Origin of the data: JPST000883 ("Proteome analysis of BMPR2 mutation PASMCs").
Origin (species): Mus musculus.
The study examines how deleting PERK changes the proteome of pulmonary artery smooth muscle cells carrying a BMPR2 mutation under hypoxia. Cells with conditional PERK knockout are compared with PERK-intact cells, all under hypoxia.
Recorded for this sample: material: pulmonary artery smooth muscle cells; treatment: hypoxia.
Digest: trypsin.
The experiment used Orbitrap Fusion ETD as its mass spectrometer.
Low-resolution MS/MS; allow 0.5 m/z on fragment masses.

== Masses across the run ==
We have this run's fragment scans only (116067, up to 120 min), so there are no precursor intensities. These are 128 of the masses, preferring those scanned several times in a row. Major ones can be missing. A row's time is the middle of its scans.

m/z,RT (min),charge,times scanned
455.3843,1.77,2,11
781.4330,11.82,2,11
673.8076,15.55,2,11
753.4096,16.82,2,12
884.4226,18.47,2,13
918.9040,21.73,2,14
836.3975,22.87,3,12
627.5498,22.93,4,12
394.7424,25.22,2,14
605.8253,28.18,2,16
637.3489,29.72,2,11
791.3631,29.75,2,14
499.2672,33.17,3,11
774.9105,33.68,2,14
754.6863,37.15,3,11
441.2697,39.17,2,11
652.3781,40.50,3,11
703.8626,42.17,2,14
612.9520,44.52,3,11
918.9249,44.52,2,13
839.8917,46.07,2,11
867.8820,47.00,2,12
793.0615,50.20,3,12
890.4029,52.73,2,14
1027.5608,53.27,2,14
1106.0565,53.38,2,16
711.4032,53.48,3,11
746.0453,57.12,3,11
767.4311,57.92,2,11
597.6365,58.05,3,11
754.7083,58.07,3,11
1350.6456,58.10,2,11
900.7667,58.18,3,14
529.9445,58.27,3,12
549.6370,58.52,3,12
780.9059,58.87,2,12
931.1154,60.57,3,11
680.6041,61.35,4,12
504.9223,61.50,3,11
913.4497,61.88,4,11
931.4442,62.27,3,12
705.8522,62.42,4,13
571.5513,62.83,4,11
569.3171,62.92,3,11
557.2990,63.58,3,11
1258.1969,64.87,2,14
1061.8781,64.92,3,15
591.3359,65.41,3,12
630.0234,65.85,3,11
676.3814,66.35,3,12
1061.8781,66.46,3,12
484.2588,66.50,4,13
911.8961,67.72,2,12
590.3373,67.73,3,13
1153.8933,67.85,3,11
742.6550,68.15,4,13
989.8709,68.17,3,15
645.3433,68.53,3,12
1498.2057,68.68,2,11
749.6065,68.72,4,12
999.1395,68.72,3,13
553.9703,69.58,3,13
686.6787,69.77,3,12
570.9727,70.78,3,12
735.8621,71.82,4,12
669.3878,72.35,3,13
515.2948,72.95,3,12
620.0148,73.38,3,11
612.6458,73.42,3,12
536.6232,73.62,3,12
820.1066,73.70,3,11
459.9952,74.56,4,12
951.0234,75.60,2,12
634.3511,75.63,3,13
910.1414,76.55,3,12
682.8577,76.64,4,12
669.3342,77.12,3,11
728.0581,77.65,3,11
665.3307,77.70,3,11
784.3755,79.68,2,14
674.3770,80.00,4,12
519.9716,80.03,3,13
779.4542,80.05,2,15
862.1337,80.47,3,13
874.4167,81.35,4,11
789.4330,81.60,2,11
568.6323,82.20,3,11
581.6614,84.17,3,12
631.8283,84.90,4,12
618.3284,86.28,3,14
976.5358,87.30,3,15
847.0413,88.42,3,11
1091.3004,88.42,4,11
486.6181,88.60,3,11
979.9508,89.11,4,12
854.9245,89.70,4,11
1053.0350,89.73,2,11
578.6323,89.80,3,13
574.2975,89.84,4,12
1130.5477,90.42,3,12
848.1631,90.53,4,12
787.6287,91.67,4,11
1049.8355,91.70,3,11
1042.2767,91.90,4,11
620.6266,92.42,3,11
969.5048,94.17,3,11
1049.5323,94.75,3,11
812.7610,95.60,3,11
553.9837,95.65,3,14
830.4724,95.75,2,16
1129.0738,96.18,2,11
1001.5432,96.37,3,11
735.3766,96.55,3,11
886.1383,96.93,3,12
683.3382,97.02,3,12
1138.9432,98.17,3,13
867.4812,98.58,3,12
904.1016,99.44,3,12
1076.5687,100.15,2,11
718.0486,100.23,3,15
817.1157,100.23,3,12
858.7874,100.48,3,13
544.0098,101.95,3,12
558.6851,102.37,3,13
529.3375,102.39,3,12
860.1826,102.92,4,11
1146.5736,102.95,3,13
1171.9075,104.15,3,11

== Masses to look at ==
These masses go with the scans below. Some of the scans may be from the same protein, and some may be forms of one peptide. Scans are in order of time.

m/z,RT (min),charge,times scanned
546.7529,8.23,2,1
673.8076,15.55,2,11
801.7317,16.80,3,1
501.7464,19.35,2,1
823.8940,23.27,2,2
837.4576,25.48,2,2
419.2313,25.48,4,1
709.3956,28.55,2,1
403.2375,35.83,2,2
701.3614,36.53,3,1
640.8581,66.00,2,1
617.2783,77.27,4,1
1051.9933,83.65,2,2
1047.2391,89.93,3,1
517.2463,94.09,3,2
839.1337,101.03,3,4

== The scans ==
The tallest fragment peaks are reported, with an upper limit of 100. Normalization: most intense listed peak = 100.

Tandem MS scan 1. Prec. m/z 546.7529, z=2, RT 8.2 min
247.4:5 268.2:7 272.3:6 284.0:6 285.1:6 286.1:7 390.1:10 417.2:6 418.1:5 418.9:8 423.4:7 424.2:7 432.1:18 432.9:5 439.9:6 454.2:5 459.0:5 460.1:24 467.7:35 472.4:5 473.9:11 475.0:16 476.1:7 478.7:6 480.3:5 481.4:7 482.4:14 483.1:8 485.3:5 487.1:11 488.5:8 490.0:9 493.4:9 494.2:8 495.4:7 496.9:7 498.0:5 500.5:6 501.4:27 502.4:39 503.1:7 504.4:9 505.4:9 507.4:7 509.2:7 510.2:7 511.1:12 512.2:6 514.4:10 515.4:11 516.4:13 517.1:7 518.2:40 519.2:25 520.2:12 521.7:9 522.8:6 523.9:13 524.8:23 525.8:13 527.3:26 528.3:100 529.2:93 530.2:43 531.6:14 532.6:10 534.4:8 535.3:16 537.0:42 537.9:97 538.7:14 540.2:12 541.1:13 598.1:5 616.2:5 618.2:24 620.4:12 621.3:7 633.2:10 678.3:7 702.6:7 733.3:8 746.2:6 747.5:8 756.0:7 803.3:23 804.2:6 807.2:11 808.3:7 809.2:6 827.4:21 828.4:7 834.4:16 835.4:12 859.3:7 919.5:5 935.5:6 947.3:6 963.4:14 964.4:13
Assignments: 460.1 y4, 467.7 y9^2+, 475.0 b5, 502.4 y10-H2O^2+, 537.9 parent-H2O^2+, 616.2 b7-NH3, 618.2 y6, 633.2 b7, 746.2 y7, 803.3 y8, 804.2 y8 13C, 859.3 b9
Peptide call: ASMGQASPESK [0.99]

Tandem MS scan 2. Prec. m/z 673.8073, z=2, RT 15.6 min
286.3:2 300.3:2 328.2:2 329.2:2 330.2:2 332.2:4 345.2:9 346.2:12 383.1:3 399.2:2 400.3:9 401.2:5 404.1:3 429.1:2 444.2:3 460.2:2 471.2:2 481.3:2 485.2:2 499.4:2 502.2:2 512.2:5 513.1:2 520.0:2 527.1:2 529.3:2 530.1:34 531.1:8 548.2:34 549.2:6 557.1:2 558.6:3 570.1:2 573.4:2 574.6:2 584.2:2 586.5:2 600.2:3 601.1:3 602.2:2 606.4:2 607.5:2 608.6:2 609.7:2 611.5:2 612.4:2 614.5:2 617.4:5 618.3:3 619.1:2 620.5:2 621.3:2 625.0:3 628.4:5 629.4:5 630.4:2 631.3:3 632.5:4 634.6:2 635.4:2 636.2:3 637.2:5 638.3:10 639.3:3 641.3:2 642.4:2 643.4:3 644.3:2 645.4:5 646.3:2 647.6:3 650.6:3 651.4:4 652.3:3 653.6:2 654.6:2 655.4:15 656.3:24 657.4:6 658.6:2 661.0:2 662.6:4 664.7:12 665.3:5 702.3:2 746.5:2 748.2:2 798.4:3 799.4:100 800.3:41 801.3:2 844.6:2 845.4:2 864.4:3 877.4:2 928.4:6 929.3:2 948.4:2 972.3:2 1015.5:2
Assignments: 346.2 b3, 400.3 y8^2+, 502.2 y5, 530.1 b5-H2O, 531.1 b5-H2O 13C, 548.2 b5, 549.2 b5 13C, 664.7 parent-H2O^2+, 799.4 y8, 800.3 y8 13C
Peptide call: TEDDSSLPPGSNK [0.90]

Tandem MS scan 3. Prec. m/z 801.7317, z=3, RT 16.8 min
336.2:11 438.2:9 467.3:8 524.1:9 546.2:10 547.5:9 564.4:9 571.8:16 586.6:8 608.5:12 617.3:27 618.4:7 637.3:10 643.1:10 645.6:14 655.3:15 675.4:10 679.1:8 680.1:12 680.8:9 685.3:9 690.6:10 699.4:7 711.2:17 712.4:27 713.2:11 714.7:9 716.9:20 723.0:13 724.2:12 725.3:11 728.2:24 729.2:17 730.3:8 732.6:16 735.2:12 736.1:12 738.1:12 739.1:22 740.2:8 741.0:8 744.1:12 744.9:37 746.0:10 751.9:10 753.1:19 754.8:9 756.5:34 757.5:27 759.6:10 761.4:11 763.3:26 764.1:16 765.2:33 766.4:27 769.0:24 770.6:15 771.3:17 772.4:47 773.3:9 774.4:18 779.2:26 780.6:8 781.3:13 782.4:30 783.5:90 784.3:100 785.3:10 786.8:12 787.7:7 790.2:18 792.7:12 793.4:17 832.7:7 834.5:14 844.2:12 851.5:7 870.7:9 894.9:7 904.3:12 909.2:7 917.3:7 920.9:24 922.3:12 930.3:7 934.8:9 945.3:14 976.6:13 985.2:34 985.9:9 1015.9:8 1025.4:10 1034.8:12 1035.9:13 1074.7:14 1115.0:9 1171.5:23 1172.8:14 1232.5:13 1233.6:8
Assignments: 336.2 b3, 917.3 b9-H2O, 922.3 b16^2+, 945.3 y9, 985.2 y18^2+, 1034.8 y19^2+, 1035.9 b19^2+
Peptide call: DGYVEVSGKHEEKQQEGGIVSK [0.90]

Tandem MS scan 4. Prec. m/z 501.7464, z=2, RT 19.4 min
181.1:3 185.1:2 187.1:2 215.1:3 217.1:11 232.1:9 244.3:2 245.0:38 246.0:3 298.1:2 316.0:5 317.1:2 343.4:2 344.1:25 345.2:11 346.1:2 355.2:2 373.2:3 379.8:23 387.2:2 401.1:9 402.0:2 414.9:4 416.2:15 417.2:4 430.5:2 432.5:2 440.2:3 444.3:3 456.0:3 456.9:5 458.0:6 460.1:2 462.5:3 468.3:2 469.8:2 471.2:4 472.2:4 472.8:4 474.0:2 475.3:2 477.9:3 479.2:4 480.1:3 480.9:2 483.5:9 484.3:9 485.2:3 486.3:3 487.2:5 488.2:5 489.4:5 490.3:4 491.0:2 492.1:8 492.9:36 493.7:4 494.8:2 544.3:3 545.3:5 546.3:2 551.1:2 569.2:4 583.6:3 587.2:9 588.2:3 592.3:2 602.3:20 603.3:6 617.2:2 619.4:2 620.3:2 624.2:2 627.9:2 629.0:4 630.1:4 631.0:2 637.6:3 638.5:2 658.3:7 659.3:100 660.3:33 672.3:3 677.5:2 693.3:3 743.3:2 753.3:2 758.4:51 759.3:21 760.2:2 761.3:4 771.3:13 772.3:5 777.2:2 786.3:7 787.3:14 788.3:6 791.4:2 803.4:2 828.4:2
Assignments: 215.1 y2-NH3, 217.1 a2, 232.1 y2, 245.0 b2, 373.2 b3, 379.8 y7^2+, 472.2 b4, 492.9 parent-H2O^2+, 758.4 y7, 759.3 y7 13C, 771.3 b7, 772.3 b7 13C, 828.4 b8
Peptide call: [+42.0106]-MAQVMAPGR [0.45]

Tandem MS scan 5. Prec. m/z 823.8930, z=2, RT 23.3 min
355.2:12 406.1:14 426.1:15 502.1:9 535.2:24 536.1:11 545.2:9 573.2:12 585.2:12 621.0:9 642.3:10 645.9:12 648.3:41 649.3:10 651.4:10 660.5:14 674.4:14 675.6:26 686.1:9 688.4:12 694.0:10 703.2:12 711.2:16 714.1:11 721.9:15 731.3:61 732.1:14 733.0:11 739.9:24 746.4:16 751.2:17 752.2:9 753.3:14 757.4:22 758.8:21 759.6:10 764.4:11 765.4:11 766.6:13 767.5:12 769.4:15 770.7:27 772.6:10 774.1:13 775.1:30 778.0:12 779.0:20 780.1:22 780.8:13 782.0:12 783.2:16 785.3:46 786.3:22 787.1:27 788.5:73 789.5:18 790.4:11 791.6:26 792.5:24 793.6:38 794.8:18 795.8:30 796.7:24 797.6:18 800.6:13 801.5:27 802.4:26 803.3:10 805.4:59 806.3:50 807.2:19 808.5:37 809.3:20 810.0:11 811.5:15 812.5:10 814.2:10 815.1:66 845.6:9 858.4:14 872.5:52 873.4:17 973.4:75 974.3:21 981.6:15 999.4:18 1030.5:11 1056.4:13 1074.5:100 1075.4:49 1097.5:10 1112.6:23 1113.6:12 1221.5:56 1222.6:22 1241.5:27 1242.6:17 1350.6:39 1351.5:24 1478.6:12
Assignments: 406.1 y4, 426.1 b4, 535.2 y5, 536.1 y5 13C, 545.2 a5, 573.2 b5, 648.3 y6, 649.3 y6 13C, 739.9 y13^2+, 785.3 y7, 786.3 y7 13C, 788.5 y14^2+, 815.1 parent-H2O^2+, 872.5 y8, 873.4 y8 13C, 973.4 y9, 974.3 y9 13C, 999.4 b9, 1056.4 y10-H2O, 1074.5 y10, 1075.4 y10 13C, 1112.6 b10, 1113.6 b10 13C, 1221.5 y11, 1222.6 y11 13C, 1241.5 b11, 1242.6 b11 13C, 1350.6 y12, 1351.5 y12 13C, 1478.6 y13
Peptide call: APQEFTTSHLESGSR [0.99]

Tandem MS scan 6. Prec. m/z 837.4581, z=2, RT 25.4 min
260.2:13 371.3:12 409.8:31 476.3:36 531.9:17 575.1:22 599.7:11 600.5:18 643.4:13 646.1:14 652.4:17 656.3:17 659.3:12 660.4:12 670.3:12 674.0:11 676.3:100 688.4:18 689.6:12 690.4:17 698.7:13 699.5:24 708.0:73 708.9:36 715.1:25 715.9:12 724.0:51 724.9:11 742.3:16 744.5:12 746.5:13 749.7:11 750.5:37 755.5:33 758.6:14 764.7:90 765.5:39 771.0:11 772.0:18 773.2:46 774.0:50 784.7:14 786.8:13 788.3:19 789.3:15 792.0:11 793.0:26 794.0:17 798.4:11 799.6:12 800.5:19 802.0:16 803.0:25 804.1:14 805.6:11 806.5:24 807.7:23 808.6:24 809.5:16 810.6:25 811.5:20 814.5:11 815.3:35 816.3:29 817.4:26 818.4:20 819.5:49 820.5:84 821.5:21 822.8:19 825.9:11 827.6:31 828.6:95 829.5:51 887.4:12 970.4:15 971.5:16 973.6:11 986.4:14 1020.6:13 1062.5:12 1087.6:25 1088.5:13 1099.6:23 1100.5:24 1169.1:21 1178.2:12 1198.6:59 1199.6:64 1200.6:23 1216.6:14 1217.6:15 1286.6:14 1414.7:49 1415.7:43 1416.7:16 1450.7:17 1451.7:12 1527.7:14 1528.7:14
Assignments: 260.2 y2, 371.3 y3-H2O, 476.3 y4, 688.4 y6, 708.0 b12^2+, 724.0 y12^2+, 764.7 b13^2+ or y13-H2O^2+, 773.2 y13^2+, 800.5 y7-NH3, 828.6 parent-H2O^2+, 973.6 y8, 986.4 b8, 1087.6 y9, 1088.5 y9 13C, 1099.6 b9, 1198.6 b10, 1216.6 y10, 1414.7 b12, 1415.7 b12 13C, 1527.7 b13, 1528.7 y13-NH3
Peptide call: KVTEENRELVSELK [0.99]

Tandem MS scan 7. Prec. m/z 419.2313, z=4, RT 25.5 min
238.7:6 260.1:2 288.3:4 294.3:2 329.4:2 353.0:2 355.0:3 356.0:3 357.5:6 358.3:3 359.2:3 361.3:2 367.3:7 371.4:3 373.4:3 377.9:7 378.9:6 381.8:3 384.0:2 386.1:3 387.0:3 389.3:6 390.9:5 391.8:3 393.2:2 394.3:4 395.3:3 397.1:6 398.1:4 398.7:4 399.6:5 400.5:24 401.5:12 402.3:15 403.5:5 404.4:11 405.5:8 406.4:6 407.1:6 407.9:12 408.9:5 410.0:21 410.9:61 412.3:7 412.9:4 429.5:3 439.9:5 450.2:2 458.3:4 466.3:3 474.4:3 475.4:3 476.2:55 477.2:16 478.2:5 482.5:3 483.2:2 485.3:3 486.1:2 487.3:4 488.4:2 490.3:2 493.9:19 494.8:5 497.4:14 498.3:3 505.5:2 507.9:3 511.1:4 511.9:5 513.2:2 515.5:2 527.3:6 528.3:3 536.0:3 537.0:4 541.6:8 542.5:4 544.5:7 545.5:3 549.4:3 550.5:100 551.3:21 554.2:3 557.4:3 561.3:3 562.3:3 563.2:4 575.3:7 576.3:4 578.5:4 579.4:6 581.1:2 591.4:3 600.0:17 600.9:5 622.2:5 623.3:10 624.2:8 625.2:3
Assignments: 476.2 y4, 477.2 y4 13C, 493.9 b8^2+, 550.5 b9^2+, 600.0 b10^2+ or y10-H2O^2+
Peptide call: KVTEENRELVSELK [0.99]

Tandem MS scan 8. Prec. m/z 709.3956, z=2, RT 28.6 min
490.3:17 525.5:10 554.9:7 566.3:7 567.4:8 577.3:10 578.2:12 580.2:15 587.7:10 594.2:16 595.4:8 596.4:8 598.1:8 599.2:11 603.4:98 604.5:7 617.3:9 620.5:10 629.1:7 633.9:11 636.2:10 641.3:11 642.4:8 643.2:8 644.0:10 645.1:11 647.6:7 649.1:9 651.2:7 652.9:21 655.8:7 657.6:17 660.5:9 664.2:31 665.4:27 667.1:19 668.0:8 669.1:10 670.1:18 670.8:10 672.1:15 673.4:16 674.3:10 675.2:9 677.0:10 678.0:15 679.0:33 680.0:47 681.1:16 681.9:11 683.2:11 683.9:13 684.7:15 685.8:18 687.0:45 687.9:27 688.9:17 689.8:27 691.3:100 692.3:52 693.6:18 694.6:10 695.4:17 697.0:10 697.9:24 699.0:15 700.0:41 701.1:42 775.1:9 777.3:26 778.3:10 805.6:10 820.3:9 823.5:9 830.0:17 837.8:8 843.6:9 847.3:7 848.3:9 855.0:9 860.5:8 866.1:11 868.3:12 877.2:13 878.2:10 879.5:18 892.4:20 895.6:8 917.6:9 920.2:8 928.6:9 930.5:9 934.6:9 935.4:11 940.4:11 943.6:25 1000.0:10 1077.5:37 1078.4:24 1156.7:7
Assignments: 490.3 y4, 577.3 y5, 603.4 y11^2+, 641.3 b6, 664.2 y6, 700.0 parent-H2O^2+, 777.3 y7, 778.3 y7 13C, 823.5 b8-H2O, 892.4 y8, 928.6 b9, 1077.5 y10
Peptide call: LVKGQDLSSPAFR [0.99]

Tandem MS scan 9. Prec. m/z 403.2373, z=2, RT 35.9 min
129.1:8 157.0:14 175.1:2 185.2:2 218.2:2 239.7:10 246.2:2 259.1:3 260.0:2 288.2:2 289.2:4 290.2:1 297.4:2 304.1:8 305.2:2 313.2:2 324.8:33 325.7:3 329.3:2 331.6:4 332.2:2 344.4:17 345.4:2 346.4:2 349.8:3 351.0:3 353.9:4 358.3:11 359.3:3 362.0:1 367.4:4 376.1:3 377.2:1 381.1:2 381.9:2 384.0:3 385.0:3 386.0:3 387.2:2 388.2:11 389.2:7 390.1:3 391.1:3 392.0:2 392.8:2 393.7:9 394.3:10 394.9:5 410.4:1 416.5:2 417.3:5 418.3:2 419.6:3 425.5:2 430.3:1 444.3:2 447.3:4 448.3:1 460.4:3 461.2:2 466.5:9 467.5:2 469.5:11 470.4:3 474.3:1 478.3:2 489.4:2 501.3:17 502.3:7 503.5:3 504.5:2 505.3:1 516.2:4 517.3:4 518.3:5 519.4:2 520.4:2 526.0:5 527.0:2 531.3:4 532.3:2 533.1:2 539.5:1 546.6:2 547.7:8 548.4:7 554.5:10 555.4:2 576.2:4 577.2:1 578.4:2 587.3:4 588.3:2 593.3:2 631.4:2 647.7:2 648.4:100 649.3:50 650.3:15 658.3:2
Assignments: 304.1 b2, 388.2 y4, 394.3 parent-H2O^2+, 649.3 y7, 650.3 y7 13C
Peptide call: RFGGGALK [0.90]

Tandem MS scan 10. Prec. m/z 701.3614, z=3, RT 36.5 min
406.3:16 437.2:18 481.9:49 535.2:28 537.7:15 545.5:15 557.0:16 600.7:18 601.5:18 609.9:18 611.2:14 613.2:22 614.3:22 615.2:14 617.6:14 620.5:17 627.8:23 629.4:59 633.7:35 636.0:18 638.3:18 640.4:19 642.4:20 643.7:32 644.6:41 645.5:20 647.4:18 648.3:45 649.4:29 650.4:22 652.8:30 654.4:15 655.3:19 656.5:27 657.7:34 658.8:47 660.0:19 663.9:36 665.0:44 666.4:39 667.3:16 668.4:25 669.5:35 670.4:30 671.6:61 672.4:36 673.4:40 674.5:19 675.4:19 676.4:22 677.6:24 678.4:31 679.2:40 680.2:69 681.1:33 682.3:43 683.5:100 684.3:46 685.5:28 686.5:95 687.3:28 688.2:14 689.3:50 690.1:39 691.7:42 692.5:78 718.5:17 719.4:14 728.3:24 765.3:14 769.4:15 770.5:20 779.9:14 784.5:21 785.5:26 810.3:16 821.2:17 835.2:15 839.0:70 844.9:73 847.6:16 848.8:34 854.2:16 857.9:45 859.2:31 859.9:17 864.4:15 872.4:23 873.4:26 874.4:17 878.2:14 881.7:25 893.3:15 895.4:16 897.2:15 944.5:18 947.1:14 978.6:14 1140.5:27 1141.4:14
Relative to scan 5, this peptide measures about 455.29 Da heavier. Shared peaks include that scan's y4, y5, y6, y7 and y8.
Assignments: 406.3 y4, 535.2 y5, 537.7 y10^2+, 648.3 y6, 784.5 b14^2+, 785.5 y7, 848.8 b15^2+, 872.4 y8
Peptide call: VSLRAPQEFTTSHLESGSR [0.90]

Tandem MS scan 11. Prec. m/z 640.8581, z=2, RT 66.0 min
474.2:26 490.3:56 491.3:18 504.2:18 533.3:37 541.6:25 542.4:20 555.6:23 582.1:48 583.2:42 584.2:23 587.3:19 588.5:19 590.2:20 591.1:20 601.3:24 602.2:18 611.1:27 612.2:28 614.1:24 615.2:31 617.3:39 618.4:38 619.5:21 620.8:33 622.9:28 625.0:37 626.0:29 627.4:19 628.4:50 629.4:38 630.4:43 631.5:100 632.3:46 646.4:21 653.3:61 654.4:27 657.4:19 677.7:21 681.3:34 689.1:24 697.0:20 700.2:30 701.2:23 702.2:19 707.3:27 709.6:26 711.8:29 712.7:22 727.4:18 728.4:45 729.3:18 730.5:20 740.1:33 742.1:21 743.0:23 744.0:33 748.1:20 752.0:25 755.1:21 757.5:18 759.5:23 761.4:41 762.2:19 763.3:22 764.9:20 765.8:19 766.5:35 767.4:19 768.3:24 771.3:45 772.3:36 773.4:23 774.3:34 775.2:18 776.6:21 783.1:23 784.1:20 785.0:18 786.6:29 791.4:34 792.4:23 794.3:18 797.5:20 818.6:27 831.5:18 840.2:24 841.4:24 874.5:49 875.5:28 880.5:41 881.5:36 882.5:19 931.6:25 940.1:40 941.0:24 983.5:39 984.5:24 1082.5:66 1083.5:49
Assignments: 490.3 y4, 491.3 y4 13C, 628.4 b6, 653.3 y5, 654.4 y5 13C, 766.5 y6, 767.4 y6 13C, 791.4 b7, 880.5 y7, 983.5 y8, 984.5 y8 13C, 1082.5 y9, 1083.5 y9 13C
Peptide call: VVVCNLYPFVK [0.99]

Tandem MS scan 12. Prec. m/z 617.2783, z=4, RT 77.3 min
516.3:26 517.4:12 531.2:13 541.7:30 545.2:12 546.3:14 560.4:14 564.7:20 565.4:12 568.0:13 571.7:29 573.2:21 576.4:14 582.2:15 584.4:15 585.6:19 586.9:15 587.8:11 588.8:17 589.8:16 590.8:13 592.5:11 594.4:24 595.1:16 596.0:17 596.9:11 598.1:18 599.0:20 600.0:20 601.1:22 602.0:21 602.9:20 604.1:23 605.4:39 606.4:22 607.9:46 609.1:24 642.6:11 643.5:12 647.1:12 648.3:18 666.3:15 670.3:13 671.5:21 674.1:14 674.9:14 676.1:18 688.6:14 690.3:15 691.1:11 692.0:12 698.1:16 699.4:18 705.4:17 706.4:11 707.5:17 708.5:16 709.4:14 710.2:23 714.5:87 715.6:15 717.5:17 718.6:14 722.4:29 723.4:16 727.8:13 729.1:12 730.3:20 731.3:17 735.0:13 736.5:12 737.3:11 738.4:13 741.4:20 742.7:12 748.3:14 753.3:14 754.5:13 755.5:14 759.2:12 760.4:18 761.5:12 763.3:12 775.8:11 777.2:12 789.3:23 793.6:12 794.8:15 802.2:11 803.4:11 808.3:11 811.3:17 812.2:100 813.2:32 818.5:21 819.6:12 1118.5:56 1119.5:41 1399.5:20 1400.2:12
Assignments: -
Peptide call: no reliable match

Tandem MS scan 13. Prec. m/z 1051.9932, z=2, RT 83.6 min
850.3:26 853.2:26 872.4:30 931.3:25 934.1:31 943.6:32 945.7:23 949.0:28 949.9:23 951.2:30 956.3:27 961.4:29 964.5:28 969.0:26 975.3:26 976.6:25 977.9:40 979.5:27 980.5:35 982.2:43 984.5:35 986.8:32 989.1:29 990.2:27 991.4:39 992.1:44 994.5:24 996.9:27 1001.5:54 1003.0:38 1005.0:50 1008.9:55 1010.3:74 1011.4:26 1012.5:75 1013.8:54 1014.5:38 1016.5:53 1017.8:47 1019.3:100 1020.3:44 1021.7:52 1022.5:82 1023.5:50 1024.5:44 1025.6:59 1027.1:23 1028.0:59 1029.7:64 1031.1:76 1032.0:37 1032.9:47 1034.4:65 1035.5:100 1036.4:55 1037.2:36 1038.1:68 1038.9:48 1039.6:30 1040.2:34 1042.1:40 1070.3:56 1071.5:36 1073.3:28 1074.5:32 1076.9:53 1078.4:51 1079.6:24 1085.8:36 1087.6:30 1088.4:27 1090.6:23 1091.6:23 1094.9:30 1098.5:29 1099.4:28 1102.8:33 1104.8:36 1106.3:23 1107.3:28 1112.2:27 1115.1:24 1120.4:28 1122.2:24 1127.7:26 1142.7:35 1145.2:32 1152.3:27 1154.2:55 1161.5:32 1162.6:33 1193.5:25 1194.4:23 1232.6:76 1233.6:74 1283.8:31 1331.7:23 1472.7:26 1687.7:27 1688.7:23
Assignments: 961.4 y9, 1161.5 y11, 1232.6 y12, 1331.7 y13, 1687.7 b16, 1688.7 b16 13C
Peptide call: MSSFGDFVALSDICDVPTAK [0.45]

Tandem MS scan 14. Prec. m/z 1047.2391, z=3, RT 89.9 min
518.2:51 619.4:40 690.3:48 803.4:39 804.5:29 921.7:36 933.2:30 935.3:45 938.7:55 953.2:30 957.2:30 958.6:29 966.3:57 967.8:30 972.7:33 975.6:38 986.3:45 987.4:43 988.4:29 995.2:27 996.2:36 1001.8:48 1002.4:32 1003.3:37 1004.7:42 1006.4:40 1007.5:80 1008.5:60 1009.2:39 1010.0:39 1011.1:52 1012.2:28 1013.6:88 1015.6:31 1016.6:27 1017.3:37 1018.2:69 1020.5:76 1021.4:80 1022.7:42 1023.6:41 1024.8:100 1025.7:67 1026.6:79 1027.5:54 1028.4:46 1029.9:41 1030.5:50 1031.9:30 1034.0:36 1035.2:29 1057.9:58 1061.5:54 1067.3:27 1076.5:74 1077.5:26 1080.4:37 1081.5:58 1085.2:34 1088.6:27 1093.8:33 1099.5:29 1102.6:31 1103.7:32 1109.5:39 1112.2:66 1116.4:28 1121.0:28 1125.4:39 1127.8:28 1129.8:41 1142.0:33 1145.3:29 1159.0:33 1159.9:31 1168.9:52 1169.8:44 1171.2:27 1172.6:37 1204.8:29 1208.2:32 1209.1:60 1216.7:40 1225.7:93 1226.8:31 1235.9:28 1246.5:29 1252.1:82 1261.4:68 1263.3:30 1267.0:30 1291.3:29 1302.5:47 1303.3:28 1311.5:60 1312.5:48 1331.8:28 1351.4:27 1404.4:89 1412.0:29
Assignments: -
Peptide call: not identified

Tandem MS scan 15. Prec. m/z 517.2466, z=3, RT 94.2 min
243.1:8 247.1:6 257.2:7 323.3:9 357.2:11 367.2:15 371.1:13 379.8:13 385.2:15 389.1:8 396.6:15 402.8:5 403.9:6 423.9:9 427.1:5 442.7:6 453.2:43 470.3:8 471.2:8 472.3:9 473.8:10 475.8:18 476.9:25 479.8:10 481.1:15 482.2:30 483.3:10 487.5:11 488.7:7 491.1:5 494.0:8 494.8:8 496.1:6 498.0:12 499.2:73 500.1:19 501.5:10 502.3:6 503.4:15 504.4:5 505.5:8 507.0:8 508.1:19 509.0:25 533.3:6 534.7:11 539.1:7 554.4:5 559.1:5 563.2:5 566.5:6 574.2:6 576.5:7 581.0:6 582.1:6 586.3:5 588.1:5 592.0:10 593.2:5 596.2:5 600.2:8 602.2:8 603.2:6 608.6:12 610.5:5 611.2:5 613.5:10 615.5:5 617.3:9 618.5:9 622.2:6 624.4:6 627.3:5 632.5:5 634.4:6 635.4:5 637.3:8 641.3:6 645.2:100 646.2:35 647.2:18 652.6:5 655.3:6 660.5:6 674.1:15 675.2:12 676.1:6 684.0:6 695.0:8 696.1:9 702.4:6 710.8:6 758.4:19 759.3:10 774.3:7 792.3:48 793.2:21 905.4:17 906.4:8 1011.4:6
Assignments: 323.3 b6^2+ or y5^2+, 379.8 y6^2+, 396.6 b7^2+, 427.1 b4-H2O, 453.2 y7^2+ or b8^2+, 482.2 y4, 483.3 y4 13C, 534.7 b9^2+, 574.2 b5, 645.2 y5 or b6, 674.1 y11^2+ or b11^2+, 758.4 y6, 759.3 y6 13C, 774.3 b7-H2O, 792.3 b7, 793.2 b7 13C, 905.4 y7 or b8
Peptide call: SDLEEAFLYFMGK [0.99]

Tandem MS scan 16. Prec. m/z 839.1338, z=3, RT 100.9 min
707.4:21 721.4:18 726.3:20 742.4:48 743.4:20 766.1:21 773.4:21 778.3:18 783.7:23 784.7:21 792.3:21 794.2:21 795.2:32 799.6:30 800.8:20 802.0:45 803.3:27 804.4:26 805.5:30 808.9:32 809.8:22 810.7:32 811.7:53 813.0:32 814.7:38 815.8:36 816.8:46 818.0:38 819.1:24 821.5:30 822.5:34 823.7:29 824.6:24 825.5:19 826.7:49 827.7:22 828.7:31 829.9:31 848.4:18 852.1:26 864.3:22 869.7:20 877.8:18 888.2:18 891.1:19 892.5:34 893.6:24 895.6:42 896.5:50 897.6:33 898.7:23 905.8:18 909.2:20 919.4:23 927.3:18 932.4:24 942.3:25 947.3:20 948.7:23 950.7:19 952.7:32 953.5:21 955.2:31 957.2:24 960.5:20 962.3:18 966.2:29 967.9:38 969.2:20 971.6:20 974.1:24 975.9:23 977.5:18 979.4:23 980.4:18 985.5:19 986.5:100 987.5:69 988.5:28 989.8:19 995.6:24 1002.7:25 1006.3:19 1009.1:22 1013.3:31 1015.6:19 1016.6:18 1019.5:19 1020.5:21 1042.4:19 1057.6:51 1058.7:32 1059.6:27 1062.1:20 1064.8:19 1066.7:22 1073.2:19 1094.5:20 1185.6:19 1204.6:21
Assignments: -
Peptide call: unassigned

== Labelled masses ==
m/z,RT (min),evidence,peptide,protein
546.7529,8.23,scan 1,ASMGQASPESK,Plxdc2
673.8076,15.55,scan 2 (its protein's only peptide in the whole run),TEDDSSLPPGSNK,Pcdhb1 (rests on one peptide)
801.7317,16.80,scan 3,DGYVEVSGKHEEKQQEGGIVSK,Hspb8
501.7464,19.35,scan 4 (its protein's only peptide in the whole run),[+42.0106]-MAQVMAPGR (only a guess),"Zfp747, if the peptide is right (rests on one peptide)"
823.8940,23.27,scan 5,APQEFTTSHLESGSR,Adpgk
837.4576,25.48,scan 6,KVTEENRELVSELK,Thbs1
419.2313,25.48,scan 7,KVTEENRELVSELK,Thbs1
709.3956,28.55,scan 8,LVKGQDLSSPAFR,Thbs1
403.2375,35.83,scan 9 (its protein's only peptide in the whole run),RFGGGALK,Rabl3 (rests on one peptide)
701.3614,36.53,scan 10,VSLRAPQEFTTSHLESGSR,Adpgk
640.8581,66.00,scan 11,VVVCNLYPFVK,Atic
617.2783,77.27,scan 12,unknown,-
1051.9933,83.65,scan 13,MSSFGDFVALSDICDVPTAK (only a guess),"Atic, if the peptide is right"
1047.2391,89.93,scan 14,unknown,-
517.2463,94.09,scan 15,SDLEEAFLYFMGK,Adpgk
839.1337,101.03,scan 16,unknown,-

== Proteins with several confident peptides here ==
- Scans 5, 10 and 15: 3 peptides of ADP-dependent glucokinase (Adpgk, Q8VDL4). These scans cover residues 113-125 and 425-443 of its 496 residues.
- Scans 6, 7 and 8: 2 peptides of Thrombospondin-1 (Thbs1, P35441). These scans cover residues 48-60 and 300-313 of its 1170 residues.